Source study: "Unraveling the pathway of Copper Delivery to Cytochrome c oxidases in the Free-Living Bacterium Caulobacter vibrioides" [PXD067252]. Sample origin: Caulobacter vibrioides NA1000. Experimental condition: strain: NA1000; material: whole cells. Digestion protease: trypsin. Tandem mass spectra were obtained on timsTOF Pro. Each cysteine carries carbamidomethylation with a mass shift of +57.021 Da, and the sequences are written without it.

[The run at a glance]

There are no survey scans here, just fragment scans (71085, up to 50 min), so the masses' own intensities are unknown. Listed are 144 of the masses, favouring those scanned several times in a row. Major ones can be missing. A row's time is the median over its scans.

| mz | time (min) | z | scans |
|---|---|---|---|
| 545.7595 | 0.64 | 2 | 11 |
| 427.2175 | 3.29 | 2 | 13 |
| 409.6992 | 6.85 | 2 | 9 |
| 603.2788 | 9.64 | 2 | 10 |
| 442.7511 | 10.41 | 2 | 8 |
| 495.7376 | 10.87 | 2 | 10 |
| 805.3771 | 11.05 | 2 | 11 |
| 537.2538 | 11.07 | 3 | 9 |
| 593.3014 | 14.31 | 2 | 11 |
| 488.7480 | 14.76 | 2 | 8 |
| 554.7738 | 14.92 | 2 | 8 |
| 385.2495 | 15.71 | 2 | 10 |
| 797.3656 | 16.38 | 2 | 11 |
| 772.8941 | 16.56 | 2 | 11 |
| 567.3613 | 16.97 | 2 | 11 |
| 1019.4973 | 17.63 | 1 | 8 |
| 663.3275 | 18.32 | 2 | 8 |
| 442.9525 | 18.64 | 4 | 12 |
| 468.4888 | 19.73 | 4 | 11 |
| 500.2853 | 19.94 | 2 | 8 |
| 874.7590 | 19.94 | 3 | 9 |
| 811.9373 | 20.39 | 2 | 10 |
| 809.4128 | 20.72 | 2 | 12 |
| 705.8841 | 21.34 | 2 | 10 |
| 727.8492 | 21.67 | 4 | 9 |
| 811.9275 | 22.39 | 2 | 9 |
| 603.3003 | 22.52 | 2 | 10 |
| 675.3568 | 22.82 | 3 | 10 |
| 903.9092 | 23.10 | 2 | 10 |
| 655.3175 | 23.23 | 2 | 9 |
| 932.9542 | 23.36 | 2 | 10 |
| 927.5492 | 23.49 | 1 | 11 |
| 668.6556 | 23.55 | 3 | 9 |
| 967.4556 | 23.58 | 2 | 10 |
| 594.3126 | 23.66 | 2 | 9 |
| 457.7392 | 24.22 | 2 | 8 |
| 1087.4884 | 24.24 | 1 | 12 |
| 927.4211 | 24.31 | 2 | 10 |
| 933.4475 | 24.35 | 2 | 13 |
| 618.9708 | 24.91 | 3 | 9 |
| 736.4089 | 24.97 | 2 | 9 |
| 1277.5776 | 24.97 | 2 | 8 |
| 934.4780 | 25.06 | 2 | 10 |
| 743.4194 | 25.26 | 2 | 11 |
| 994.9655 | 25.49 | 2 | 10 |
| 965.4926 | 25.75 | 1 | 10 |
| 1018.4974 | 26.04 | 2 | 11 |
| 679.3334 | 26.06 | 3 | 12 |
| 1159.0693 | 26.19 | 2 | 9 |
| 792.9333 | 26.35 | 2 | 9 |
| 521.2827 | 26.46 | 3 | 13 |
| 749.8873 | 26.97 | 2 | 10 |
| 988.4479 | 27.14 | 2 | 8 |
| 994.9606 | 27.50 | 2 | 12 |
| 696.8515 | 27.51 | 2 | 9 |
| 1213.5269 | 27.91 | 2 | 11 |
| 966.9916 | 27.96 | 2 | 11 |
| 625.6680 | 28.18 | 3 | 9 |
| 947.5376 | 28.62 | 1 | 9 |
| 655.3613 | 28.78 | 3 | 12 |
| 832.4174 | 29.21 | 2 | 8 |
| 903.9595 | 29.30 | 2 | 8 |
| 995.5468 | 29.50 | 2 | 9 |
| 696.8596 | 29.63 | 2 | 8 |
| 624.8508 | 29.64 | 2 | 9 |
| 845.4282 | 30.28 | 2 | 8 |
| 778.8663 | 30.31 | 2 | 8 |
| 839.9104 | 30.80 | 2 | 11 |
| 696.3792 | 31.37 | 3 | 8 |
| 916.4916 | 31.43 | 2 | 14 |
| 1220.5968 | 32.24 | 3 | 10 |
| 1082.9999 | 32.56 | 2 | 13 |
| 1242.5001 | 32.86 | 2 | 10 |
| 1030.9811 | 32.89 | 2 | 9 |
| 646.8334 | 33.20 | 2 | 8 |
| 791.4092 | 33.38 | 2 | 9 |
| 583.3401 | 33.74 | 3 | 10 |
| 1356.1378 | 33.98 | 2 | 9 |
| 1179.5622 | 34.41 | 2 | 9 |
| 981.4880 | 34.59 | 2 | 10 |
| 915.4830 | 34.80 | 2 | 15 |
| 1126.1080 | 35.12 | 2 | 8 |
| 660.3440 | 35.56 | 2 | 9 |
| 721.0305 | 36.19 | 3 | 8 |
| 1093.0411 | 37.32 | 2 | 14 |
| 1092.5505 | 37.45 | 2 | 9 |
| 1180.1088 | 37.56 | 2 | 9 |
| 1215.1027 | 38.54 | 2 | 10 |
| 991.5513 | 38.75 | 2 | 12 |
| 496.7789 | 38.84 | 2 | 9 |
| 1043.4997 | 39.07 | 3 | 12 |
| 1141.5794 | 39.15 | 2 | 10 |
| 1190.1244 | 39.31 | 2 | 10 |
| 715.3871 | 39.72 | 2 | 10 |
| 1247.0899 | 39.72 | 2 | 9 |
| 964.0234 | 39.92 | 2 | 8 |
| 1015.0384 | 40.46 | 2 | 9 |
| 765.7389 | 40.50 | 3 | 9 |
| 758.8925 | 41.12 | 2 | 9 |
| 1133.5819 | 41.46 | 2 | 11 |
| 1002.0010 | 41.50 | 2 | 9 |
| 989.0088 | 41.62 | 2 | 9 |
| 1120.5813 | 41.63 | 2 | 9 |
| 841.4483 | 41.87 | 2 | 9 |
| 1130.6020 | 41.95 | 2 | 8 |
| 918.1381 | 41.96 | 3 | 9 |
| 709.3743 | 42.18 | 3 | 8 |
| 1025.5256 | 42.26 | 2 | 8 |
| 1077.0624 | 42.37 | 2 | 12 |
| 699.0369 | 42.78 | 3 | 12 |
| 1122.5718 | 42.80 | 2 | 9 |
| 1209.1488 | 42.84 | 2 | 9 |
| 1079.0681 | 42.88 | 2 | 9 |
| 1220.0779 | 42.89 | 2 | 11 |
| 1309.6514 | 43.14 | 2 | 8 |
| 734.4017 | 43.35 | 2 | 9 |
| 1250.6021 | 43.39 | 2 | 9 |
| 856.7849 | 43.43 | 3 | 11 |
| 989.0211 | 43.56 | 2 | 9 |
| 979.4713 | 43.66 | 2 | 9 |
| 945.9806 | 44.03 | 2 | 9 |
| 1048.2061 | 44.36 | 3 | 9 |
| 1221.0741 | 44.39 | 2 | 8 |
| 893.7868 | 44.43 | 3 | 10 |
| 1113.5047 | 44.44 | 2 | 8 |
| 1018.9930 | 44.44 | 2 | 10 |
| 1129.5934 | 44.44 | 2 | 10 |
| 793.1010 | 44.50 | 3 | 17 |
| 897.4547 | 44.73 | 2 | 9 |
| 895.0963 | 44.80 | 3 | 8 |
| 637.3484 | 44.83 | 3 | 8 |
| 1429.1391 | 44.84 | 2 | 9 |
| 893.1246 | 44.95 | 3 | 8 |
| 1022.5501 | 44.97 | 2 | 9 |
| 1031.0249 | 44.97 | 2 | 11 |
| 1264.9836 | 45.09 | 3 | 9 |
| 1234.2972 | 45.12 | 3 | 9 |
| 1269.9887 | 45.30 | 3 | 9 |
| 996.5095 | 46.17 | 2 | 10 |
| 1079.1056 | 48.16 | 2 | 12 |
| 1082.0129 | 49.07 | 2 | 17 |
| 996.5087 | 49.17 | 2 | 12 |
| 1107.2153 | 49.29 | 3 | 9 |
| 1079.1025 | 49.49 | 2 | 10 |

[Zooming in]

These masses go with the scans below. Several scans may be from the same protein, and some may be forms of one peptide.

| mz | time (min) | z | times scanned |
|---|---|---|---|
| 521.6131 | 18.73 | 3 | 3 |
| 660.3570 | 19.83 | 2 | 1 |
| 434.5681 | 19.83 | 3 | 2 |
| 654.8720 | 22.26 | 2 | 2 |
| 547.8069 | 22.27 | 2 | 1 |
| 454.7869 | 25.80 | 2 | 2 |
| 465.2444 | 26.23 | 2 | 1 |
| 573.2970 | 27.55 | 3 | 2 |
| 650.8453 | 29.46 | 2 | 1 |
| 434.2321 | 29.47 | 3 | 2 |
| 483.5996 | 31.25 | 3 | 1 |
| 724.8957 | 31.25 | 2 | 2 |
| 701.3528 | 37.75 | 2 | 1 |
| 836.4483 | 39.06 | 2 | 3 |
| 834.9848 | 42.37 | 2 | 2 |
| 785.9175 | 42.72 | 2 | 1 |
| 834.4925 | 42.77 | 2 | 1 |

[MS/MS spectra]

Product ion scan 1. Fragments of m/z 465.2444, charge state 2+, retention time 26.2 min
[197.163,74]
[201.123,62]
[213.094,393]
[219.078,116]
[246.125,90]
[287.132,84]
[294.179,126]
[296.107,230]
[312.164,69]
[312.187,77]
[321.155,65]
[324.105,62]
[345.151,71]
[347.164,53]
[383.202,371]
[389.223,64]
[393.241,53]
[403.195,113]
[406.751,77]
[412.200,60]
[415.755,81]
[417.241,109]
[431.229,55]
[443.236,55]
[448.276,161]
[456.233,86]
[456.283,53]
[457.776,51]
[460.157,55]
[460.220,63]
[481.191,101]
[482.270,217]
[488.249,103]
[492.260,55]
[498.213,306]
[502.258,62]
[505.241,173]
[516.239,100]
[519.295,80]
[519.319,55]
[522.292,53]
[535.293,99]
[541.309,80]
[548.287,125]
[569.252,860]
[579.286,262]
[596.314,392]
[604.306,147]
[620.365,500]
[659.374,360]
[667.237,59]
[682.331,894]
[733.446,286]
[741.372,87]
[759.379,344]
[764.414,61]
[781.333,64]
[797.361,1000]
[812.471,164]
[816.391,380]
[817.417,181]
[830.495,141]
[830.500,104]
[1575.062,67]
Peptide call: LGYNVAVHG - very high, 99%
From: Exodeoxyribonuclease III (CCNA_02090, A0A0H3C856)
Identified fragments: 213.094 -> y2; 596.314 -> y6; 816.391 -> y8; 383.202 -> y4; 759.379 -> y7; 579.286 -> y6-NH3; 482.270 -> y5; 456.233 -> precursor-H2O^2; 312.164 -> y3

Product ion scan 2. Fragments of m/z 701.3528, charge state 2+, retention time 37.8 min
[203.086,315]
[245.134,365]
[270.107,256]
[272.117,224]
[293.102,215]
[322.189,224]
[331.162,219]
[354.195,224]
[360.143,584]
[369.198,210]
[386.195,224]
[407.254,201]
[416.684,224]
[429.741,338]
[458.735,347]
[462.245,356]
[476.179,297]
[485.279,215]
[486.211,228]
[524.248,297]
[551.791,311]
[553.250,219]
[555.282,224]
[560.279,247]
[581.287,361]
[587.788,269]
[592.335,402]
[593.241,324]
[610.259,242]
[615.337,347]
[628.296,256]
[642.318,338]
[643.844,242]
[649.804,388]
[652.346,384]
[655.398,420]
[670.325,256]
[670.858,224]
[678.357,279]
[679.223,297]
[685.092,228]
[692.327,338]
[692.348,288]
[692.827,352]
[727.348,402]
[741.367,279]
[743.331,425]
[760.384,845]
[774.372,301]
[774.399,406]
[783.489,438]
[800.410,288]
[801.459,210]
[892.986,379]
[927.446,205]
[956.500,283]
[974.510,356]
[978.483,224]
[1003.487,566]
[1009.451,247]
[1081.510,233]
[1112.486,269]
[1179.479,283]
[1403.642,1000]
Peptide call: LGLDGWVEQEAGK - high, 90%
From: Ribosomal-protein-alanine acetyltransferase (CCNA_02682, A0A0H3CB59)
Identified fragments: 760.384 -> y7; 1003.487 -> y9; 692.827 -> precursor-NH3^2; 642.318 -> b6; 692.348 -> precursor-H2O^2; 331.162 -> y6^2

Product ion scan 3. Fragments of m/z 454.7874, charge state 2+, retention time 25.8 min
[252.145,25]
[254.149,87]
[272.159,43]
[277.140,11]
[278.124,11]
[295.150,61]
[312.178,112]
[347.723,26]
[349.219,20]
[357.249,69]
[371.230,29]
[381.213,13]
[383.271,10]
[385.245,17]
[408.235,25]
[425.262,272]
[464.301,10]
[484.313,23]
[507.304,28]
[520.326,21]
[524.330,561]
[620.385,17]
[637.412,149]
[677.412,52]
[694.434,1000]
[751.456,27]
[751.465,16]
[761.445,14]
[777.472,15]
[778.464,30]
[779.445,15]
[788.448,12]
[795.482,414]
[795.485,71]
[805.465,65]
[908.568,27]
Peptide call: LTGLVIHR - very high, 99%
From: Exodeoxyribonuclease III (CCNA_02090, A0A0H3C856)
Identified fragments: 694.434 -> y6; 524.330 -> y4; 795.482 -> y7; 425.262 -> y3; 637.412 -> y5; 312.178 -> y2; 254.149 -> b3-H2O; 357.249 -> a4; 295.150 -> y2-NH3; 677.412 -> y6-NH3; 272.159 -> b3; 778.464 -> y7-NH3; 371.230 -> int(TGLV); 507.304 -> y4-NH3; 908.568 -> precursor; 347.723 -> y6^2; 408.235 -> y3-NH3; 484.313 -> b5; 620.385 -> y5-NH3; 385.245 -> b4; 777.472 -> y7-H2O

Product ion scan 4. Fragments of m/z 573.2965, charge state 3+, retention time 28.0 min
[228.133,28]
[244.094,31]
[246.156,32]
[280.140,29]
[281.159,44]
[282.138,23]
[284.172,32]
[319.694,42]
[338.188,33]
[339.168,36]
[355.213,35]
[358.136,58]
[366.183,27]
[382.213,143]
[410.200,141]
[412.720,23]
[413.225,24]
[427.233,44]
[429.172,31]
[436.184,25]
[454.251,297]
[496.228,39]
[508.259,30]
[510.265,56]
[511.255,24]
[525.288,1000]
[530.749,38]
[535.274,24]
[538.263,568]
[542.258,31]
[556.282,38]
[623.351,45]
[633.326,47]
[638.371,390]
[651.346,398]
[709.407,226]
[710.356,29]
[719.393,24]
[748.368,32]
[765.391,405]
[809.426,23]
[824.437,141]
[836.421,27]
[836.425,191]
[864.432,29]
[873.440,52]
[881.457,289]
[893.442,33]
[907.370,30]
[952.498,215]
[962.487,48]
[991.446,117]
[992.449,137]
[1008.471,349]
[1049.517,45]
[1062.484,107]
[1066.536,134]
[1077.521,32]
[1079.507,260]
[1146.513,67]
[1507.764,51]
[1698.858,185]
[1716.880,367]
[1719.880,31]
Peptide call: [Gln->pyro-Glu]-QVAEQLNAGDALAAHAR - high, 90%
From: Nodulin-21 / CCC1-related protein (CCNA_00754, A0A0H3C5H0)
Identified fragments: 525.288 -> y5; 638.371 -> y6; 454.251 -> y4; 881.457 -> y9; 709.407 -> y7; 952.498 -> y10; 824.437 -> y8; 992.449 -> b10-H2O M+1; 1066.536 -> y11; 991.446 -> b10-H2O; 1062.484 -> b11-H2O; 358.136 -> int(NAGD); 1507.764 -> y15; 1049.517 -> y11-NH3; 319.694 -> y6^2; 355.213 -> y7^2; 246.156 -> y2; 748.368 -> b7-H2O; 244.094 -> int(AGD); 508.259 -> y5-NH3; 280.140 -> int(AAH); 710.356 -> y14-NH3^2; 864.432 -> y9-NH3; 228.133 -> int(LN); 366.183 -> y3-NH3; 413.225 -> y8^2 M+1; 412.720 -> y8^2

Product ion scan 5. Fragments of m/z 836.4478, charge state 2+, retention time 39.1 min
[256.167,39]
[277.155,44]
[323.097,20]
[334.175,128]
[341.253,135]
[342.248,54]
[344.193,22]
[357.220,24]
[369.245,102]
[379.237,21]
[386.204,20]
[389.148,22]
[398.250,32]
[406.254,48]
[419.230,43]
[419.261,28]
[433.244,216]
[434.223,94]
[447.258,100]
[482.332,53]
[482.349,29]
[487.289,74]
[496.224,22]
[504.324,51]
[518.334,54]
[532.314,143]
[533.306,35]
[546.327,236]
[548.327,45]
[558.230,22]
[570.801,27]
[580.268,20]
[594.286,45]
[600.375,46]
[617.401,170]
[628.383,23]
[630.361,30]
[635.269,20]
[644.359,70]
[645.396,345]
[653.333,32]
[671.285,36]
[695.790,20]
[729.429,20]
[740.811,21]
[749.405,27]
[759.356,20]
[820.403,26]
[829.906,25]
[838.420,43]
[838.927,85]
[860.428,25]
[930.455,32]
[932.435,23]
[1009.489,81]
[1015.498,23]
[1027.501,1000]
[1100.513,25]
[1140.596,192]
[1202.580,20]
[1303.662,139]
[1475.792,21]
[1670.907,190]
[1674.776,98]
Peptide call: VVGIYLPN[Deamidated]GNPIGTEK - high, 85%; or VVGIYLPNGN[Deamidated]PIGTEK - very low, 5%
From: Exodeoxyribonuclease III (CCNA_02090, A0A0H3C856)
Identified fragments (top candidate): 1027.501 -> y10; 645.396 -> b6; 433.244 -> int(VGIY); 1140.596 -> y11; 617.401 -> a6; 532.314 -> b5; 1303.662 -> y12; 341.253 -> a4; 334.175 -> int(GIY); 369.245 -> b4; 447.258 -> int(GIYL); 434.223 -> y4; 1009.489 -> y10-H2O; 487.289 -> int(IYLP); 644.359 -> y6; 594.286 -> int(PN[Deamidated]GNPI); 277.155 -> int(IY); 256.167 -> b3; 930.455 -> y9; 570.801 -> y11^2

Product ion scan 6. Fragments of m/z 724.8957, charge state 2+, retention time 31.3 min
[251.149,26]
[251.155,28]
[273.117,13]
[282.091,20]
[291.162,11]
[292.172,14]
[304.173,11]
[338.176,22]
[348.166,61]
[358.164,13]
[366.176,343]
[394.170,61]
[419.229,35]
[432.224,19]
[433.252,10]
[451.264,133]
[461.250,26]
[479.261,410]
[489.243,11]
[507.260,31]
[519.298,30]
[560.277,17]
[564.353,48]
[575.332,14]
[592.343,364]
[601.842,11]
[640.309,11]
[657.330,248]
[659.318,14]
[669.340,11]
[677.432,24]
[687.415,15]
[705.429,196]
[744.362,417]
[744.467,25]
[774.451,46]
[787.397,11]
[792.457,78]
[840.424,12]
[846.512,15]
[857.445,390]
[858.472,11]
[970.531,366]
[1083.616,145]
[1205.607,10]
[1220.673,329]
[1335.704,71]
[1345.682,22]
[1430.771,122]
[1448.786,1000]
Peptide call: IDHLLLSPQAADR - very high, 99%
From: Exodeoxyribonuclease III (CCNA_02090, A0A0H3C856)
Identified fragments: 1448.786 -> precursor; 744.362 -> y7; 479.261 -> b4; 857.445 -> y8; 970.531 -> y9; 592.343 -> b5; 366.176 -> b3; 1220.673 -> y11; 657.330 -> y6; 705.429 -> b6; 1083.616 -> y10; 451.264 -> a4; 792.457 -> b7; 1335.704 -> y12; 348.166 -> b3-H2O; 564.353 -> a5; 774.451 -> b7-H2O; 251.149 -> int(HL); 461.250 -> b4-H2O; 677.432 -> a6; 432.224 -> y4; 560.277 -> y5; 687.415 -> b6-H2O; 273.117 -> y2-NH3; 840.424 -> y8-NH3; 640.309 -> y6-NH3

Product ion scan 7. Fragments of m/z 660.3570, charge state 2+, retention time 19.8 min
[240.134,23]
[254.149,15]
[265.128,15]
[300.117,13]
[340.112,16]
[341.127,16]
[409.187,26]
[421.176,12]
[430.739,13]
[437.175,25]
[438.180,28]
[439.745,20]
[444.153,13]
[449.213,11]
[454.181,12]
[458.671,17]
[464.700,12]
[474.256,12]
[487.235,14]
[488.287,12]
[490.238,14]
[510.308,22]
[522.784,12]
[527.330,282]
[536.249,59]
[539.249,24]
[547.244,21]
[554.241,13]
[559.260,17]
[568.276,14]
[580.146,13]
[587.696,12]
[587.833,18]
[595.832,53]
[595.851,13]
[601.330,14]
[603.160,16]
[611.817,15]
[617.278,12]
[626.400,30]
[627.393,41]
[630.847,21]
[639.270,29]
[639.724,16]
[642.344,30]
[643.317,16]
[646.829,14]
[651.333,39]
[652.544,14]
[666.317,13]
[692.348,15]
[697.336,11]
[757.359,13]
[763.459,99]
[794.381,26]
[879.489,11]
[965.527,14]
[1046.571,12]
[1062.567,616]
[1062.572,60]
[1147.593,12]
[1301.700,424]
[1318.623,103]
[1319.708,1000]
Peptide call: EKPSDHVPVVGR - very high, 99%
From: Exodeoxyribonuclease III (CCNA_02090, A0A0H3C856)
Identified fragments: 1319.708 -> precursor; 1062.567 -> y10; 527.330 -> y5; 763.459 -> y7; 536.249 -> int(PSDHV); 595.832 -> y11^2; 626.400 -> y6; 437.175 -> int(PSDH); 539.249 -> b5-H2O; 240.134 -> b2-H2O; 510.308 -> y5-NH3; 439.745 -> y8^2; 965.527 -> y9; 300.117 -> int(PSD); 430.739 -> y8-H2O^2; 474.256 -> y9-H2O^2; 522.784 -> y10-H2O^2; 449.213 -> int(DHVP)

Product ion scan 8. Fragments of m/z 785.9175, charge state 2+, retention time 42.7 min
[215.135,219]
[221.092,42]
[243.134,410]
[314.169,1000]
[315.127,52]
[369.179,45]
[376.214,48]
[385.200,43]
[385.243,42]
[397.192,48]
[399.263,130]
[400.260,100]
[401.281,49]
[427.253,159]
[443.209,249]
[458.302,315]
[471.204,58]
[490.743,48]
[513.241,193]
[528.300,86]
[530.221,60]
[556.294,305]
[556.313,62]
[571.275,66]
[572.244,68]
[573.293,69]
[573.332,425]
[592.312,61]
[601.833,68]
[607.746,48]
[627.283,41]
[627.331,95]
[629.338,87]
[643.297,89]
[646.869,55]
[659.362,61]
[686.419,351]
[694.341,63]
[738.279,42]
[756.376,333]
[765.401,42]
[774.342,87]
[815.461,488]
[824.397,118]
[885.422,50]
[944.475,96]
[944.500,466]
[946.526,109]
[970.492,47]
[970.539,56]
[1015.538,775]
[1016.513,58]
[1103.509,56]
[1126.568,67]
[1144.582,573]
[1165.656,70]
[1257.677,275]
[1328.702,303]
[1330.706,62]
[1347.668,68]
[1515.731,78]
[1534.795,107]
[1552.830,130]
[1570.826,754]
Peptide call: LEAIEAEELDGLLR - very high, 99%
From: MmcQ/YjbR family DNA-binding protein (CCNA_03423, A0A0H3CBJ8)
Identified fragments: 314.169 -> b3; 1015.538 -> y9; 1570.826 -> precursor; 1144.582 -> y10; 815.461 -> y7; 944.500 -> y8; 573.332 -> y5; 243.134 -> b2; 686.419 -> y6; 756.376 -> b7; 458.302 -> y4; 556.294 -> b5; 1328.702 -> y12; 1257.677 -> y11; 443.209 -> int(EAIE); 215.135 -> a2; 427.253 -> b4; 627.331 -> b6; 629.338 -> y11^2; 528.300 -> a5; 1126.568 -> y10-H2O; 556.313 -> y5-NH3; 885.422 -> b8; 401.281 -> y3

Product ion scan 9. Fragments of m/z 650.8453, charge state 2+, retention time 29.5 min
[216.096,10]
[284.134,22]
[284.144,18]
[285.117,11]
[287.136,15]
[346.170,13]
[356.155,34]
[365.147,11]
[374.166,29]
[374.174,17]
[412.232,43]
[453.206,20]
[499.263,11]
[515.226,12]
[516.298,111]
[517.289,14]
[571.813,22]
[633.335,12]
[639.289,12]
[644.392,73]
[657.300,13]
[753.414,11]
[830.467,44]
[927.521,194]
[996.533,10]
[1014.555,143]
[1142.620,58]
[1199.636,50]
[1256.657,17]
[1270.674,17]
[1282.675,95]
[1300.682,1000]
Peptide call: TGGASPWKPMLR - very high, 99%
From: Nodulin-21 / CCC1-related protein (CCNA_00754, A0A0H3C5H0)
Identified fragments: 1300.682 -> precursor; 927.521 -> y7; 1014.555 -> y8; 516.298 -> y4; 644.392 -> y5; 1142.620 -> y10; 1199.636 -> y11; 830.467 -> y6; 412.232 -> int(PWK); 356.155 -> b5-H2O; 374.166 -> b5; 571.813 -> y10^2; 453.206 -> b6-H2O; 287.136 -> b4; 657.300 -> b7; 346.170 -> a5; 639.289 -> b7-H2O; 753.414 -> int(PWKPML); 499.263 -> y4-NH3; 996.533 -> y8-H2O; 216.096 -> b3

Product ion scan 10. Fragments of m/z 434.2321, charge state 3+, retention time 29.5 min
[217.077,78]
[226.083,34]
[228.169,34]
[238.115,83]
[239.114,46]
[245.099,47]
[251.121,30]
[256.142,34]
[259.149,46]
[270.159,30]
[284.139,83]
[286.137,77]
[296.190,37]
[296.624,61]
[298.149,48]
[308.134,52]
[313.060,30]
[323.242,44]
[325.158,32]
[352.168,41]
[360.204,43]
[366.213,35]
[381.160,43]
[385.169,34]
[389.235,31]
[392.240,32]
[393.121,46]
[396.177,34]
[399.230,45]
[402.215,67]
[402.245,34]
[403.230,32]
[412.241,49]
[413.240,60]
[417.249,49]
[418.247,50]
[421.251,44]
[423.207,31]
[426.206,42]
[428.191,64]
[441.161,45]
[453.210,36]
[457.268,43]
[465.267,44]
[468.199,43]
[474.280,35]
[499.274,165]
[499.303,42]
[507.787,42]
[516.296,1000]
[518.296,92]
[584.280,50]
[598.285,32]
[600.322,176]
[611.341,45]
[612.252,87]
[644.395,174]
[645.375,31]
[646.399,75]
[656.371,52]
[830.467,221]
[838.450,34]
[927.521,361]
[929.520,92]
The same neutral mass as scan 9, in a different charge state and at about the same time. The peaks in common include that scan's y4, y5, y6 and y7.
Peptide call: TGGASPWKPMLR - very high, 99%
From: Nodulin-21 / CCC1-related protein (CCNA_00754, A0A0H3C5H0)
Identified fragments: 516.296 -> y4; 927.521 -> y7; 830.467 -> y6; 600.322 -> y11^2; 644.395 -> y5; 499.274 -> y4-NH3; 284.139 -> int(PW); 402.215 -> y3-NH3; 507.787 -> y8^2; 453.210 -> b6-H2O

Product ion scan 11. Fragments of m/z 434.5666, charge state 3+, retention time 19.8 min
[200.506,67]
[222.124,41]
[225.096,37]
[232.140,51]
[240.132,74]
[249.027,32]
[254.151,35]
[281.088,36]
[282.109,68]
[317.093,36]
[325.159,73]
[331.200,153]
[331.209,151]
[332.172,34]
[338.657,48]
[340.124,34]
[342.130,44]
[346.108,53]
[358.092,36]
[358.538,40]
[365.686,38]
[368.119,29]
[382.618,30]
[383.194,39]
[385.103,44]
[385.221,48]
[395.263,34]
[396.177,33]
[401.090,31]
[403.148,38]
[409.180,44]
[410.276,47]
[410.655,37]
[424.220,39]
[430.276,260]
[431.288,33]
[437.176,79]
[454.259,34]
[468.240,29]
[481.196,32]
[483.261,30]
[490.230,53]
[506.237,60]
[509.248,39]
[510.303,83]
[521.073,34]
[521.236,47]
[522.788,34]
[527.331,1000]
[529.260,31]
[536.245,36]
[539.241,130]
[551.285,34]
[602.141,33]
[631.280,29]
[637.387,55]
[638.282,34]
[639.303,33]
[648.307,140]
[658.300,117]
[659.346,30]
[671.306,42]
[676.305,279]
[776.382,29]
Peptide call: [Glu->pyro-Glu]-EKPSDHVPVVGR - very low, 35%
From: Exodeoxyribonuclease III (CCNA_02090, A0A0H3C856), if the peptide is right
Identified fragments: 527.331 -> y5; 676.305 -> b6; 430.276 -> y4; 331.209 -> y3; 648.307 -> a6; 539.241 -> b5; 658.300 -> b6-H2O; 510.303 -> y5-NH3; 437.176 -> int(PSDH); 240.132 -> b2; 232.140 -> y2; 338.657 -> b6^2; 521.236 -> b5-H2O; 222.124 -> b2-H2O; 424.220 -> b4; 536.245 -> int(PSDHV); 522.788 -> y10-H2O^2; 340.124 -> int(SDH); 395.263 -> int(VPVV); 483.261 -> y9^2

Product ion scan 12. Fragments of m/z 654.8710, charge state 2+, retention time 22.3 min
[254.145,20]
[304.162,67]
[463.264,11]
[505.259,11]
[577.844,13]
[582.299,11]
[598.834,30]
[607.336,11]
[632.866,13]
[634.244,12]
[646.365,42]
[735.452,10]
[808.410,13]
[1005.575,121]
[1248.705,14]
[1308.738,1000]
Peptide call: LTGLVIHRDER - low, 60%
From: Exodeoxyribonuclease III (CCNA_02090, A0A0H3C856), if the peptide is right
Identified fragments: 1308.738 -> precursor; 1005.575 -> b9; 304.162 -> y2; 646.365 -> precursor-NH3^2; 254.145 -> b3-H2O; 808.410 -> y6-NH3

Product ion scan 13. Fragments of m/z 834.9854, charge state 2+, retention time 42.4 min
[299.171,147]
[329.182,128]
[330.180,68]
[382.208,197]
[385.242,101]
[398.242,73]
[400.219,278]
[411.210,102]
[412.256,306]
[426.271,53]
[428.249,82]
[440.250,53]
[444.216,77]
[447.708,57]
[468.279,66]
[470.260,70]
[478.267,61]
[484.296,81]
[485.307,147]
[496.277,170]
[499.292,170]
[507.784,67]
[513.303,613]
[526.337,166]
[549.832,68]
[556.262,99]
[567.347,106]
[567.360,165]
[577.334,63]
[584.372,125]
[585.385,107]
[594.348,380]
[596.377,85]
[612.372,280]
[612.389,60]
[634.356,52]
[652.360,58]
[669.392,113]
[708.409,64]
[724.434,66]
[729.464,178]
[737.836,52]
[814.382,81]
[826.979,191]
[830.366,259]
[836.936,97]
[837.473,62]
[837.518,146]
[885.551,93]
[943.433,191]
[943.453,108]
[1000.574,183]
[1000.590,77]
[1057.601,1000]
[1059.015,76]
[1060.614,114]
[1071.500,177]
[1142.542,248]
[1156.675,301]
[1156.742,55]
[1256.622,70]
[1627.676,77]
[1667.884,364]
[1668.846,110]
Peptide call: ALTNLVGN[Deamidated]GVATLVVAR - high, 90%
From: C4-dicarboxylate transport protein (dctA, B8H0N0)
Identified fragments: 1057.601 -> y11; 513.303 -> b5; 1156.675 -> y12; 612.372 -> b6; 400.219 -> b4; 382.208 -> b4-H2O; 1000.574 -> y10; 729.464 -> y7; 496.277 -> b5-NH3; 485.307 -> a5; 329.182 -> int(LTN); 584.372 -> a6; 669.392 -> b7; 385.242 -> int(VATL); 885.551 -> y9; 428.249 -> int(TNLV); 652.360 -> b7-NH3

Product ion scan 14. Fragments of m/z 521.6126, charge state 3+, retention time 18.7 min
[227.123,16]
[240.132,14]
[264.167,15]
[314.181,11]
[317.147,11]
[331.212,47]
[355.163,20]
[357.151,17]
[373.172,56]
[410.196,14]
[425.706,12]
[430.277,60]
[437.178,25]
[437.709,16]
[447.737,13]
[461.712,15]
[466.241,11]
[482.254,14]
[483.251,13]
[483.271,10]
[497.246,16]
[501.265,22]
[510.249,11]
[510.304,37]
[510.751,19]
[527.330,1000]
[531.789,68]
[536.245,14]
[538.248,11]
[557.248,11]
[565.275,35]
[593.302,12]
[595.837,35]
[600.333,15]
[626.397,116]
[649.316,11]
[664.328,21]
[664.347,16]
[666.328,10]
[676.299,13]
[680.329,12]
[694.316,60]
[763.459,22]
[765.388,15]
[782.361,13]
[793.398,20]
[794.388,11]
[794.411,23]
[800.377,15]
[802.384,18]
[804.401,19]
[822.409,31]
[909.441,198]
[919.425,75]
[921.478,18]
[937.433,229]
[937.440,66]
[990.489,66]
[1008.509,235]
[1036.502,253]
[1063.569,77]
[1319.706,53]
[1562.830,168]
Compared with scan 7, the neutral mass is about 243.12 Da heavier. Recurring here: scan 7's y5, y6, y7 and y11^2.
Peptide call: DKEKPSDHVPVVGR - very high, 99%
From: Exodeoxyribonuclease III (CCNA_02090, A0A0H3C856)
Identified fragments: 527.330 -> y5; 1036.502 -> b9; 1008.509 -> a9; 909.441 -> a8; 1562.830 -> precursor; 626.397 -> y6; 919.425 -> b8-H2O; 531.789 -> y10^2; 937.440 -> b8; 430.277 -> y4; 373.172 -> b3; 1319.706 -> y12; 331.212 -> y3; 510.304 -> y5-NH3; 595.837 -> y11^2; 437.178 -> int(PSDH); 501.265 -> b4; 763.459 -> y7; 355.163 -> b3-H2O; 264.167 -> y5^2; 800.377 -> b7; 536.245 -> int(PSDHV); 483.251 -> b4-H2O; 782.361 -> b7-H2O; 314.181 -> y3-NH3; 510.249 -> b9-NH3^2; 483.271 -> y13^3

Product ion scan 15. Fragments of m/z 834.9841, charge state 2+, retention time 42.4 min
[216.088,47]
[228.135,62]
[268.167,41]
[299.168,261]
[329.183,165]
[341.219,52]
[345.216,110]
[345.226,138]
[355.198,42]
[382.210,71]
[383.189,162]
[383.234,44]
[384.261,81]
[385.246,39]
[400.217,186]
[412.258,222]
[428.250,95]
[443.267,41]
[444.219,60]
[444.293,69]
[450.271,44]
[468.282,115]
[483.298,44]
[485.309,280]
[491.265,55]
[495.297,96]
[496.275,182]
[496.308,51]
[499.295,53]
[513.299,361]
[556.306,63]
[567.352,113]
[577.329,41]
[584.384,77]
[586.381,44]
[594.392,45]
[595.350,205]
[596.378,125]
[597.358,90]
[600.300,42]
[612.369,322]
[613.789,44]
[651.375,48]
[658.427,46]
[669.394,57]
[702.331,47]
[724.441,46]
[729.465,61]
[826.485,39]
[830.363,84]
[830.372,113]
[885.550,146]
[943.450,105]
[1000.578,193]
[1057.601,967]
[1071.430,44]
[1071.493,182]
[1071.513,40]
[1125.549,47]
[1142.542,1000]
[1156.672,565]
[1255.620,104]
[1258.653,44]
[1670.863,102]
Same precursor as scan 13 and at about the same time. Recurring here: that scan's b5, b6, b7, y7, y9, y10, y11 and y12.
Peptide call: ALTNLVGN[Deamidated]GVATLVVAR - very high, 99%
From: C4-dicarboxylate transport protein (dctA, B8H0N0)
Identified fragments: 1057.601 -> y11; 1156.672 -> y12; 513.299 -> b5; 612.369 -> b6; 485.309 -> a5; 595.350 -> b6-NH3; 1000.578 -> y10; 400.217 -> b4; 496.275 -> b5-NH3; 329.183 -> int(LTN); 383.189 -> b4-NH3; 885.550 -> y9; 345.226 -> y3; 495.297 -> b5-H2O; 428.250 -> int(TNLV); 382.210 -> b4-H2O; 444.293 -> y4; 228.135 -> int(NL); 729.465 -> y7; 669.394 -> b7; 651.375 -> b7-H2O; 658.427 -> y6; 268.167 -> b3-H2O; 385.246 -> int(VATL); 826.485 -> precursor-NH3^2

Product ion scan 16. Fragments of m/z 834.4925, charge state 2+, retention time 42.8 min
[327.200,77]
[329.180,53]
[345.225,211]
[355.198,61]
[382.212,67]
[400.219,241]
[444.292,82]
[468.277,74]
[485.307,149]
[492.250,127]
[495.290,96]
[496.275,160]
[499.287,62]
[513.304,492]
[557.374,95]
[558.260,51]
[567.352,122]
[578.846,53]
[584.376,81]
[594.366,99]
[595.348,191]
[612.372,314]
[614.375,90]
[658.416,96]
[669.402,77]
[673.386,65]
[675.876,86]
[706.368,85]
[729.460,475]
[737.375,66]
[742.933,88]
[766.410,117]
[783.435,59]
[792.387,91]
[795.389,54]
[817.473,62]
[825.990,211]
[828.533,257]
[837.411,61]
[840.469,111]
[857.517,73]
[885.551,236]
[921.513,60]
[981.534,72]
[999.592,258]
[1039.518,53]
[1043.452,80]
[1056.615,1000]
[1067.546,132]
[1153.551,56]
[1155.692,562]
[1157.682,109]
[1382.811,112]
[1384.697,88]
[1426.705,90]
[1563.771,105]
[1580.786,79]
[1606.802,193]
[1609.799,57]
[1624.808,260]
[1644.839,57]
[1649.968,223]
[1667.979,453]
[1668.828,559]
Compared with scan 15, the neutral mass is about 0.98 Da lighter. Recurring here: that scan's b5, b6, b7, y3, y4, y6, y7 and y9. Shifted by that mass: scan 15's y10 to 999.592, y11 to 1056.615, y12 to 1155.692.
Peptide call: ALTNLVGNGVATLVVAR - very high, 99%
From: C4-dicarboxylate transport protein (dctA, B8H0N0)
Identified fragments: 1056.615 -> y11; 1155.692 -> y12; 513.304 -> b5; 729.460 -> y7; 1667.979 -> precursor; 612.372 -> b6; 999.592 -> y10; 828.533 -> y8; 400.219 -> b4; 885.551 -> y9; 825.990 -> precursor-NH3^2; 345.225 -> y3; 595.348 -> b6-NH3; 496.275 -> b5-NH3; 485.307 -> a5; 766.410 -> b8-NH3; 1382.811 -> y14; 840.469 -> b9; 594.366 -> b6-H2O; 495.290 -> b5-H2O; 658.416 -> y6; 557.374 -> y5; 444.292 -> y4; 584.376 -> a6; 327.200 -> int(NLV); 669.402 -> b7; 382.212 -> b4-H2O; 921.513 -> b10-H2O; 783.435 -> b8; 329.180 -> int(LTN)

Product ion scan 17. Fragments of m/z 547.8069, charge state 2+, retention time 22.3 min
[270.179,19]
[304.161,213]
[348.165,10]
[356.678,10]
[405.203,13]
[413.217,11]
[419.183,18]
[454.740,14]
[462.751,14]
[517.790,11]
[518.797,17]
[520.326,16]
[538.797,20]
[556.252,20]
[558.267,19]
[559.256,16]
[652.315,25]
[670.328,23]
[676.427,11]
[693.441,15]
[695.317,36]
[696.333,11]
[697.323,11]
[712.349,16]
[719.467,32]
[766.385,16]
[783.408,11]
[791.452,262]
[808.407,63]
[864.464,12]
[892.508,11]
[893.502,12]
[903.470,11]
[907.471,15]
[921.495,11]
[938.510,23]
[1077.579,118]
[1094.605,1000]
Peptide call: GLVIHRDER - very high, 99%
From: Exodeoxyribonuclease III (CCNA_02090, A0A0H3C856)
Identified fragments: 1094.605 -> precursor; 791.452 -> b7; 304.161 -> y2; 808.407 -> y6-NH3; 695.317 -> y5-NH3; 538.797 -> precursor-H2O^2; 558.267 -> y4-NH3; 270.179 -> b3; 419.183 -> y3; 520.326 -> b5; 712.349 -> y5; 907.471 -> y7-NH3; 462.751 -> y7^2; 903.470 -> b8-NH3; 676.427 -> b6; 413.217 -> y6^2; 348.165 -> y5-NH3^2; 356.678 -> y5^2

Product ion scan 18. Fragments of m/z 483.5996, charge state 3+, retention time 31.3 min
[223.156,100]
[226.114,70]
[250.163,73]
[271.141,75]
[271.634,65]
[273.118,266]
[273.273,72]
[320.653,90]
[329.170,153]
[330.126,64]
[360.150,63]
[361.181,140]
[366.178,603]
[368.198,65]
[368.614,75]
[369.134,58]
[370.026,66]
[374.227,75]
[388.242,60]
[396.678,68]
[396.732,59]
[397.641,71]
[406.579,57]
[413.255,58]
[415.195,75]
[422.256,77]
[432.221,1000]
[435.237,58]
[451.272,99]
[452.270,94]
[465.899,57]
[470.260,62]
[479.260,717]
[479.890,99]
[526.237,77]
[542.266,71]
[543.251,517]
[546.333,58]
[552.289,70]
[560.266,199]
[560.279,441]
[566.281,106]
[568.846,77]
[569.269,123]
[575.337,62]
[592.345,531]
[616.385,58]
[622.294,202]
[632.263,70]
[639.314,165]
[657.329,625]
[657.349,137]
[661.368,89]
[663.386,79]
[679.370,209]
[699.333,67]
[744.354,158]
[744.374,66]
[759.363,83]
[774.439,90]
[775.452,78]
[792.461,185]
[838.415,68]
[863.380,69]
Same neutral mass as scan 6, at another charge and at about the same time. Recurring here: that scan's b3, b4, b5, b7, y4, y5, y6 and y7.
Peptide call: IDHLLLSPQAADR - very high, 99%
From: Exodeoxyribonuclease III (CCNA_02090, A0A0H3C856)
Identified fragments: 432.221 -> y4; 479.260 -> b4; 657.329 -> y6; 366.178 -> b3; 592.345 -> b5; 543.251 -> y5-NH3; 560.279 -> y5; 273.118 -> y2-NH3; 792.461 -> b7; 639.314 -> y6-H2O; 744.354 -> y7; 329.170 -> y6^2; 361.181 -> y3; 320.653 -> y6-NH3^2; 271.141 -> int(QAA); 415.195 -> y4-NH3; 542.266 -> y5-H2O; 271.634 -> y5-H2O^2; 396.732 -> b7^2

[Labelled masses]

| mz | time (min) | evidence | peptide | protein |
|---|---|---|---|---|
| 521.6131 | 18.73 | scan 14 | DKEKPSDHVPVVGR | Exodeoxyribonuclease III (A0A0H3C856) |
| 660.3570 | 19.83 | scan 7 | EKPSDHVPVVGR | Exodeoxyribonuclease III (A0A0H3C856) |
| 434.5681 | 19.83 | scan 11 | [Glu->pyro-Glu]-EKPSDHVPVVGR (only a guess) | Exodeoxyribonuclease III (A0A0H3C856), if the peptide is right |
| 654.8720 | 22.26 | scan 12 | LTGLVIHRDER (uncertain) | Exodeoxyribonuclease III (A0A0H3C856), if the peptide is right |
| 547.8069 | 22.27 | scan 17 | GLVIHRDER | Exodeoxyribonuclease III (A0A0H3C856) |
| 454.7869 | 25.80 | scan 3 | LTGLVIHR | Exodeoxyribonuclease III (A0A0H3C856) |
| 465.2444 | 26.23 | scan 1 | LGYNVAVHG | Exodeoxyribonuclease III (A0A0H3C856) |
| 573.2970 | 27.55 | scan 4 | [Gln->pyro-Glu]-QVAEQLNAGDALAAHAR | Nodulin-21 / CCC1-related protein (A0A0H3C5H0) |
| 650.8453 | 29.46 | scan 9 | TGGASPWKPMLR | Nodulin-21 / CCC1-related protein (A0A0H3C5H0) |
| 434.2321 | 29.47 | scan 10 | TGGASPWKPMLR | Nodulin-21 / CCC1-related protein (A0A0H3C5H0) |
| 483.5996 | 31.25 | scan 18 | IDHLLLSPQAADR | Exodeoxyribonuclease III (A0A0H3C856) |
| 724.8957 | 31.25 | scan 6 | IDHLLLSPQAADR | Exodeoxyribonuclease III (A0A0H3C856) |
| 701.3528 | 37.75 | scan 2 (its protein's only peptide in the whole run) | LGLDGWVEQEAGK | Ribosomal-protein-alanine acetyltransferase (A0A0H3CB59) (rests on one peptide) |
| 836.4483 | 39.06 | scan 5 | VVGIYLPN[Deamidated]GNPIGTEK (site uncertain) | Exodeoxyribonuclease III (A0A0H3C856) |
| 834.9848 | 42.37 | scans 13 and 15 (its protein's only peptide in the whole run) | ALTNLVGN[Deamidated]GVATLVVAR | dctA (rests on one peptide) |
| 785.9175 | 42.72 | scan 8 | LEAIEAEELDGLLR | MmcQ/YjbR family DNA-binding protein (A0A0H3CBJ8) |
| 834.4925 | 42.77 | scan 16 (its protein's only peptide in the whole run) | ALTNLVGNGVATLVVAR | dctA (rests on one peptide) |

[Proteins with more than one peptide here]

- Scans 1, 3, 5, 6, 7, 14, 17 and 18: 7 peptides of Exodeoxyribonuclease III (CCNA_02090, A0A0H3C856). These scans cover residues 50-58, 107-122 and 222-259 of its 262 residues. Scans 11 and 12 may belong here too.
- Scans 4, 9 and 10: 2 peptides of Nodulin-21 / CCC1-related protein (CCNA_00754, A0A0H3C5H0). These scans cover residues 118-134 and 199-210 of its 233 residues.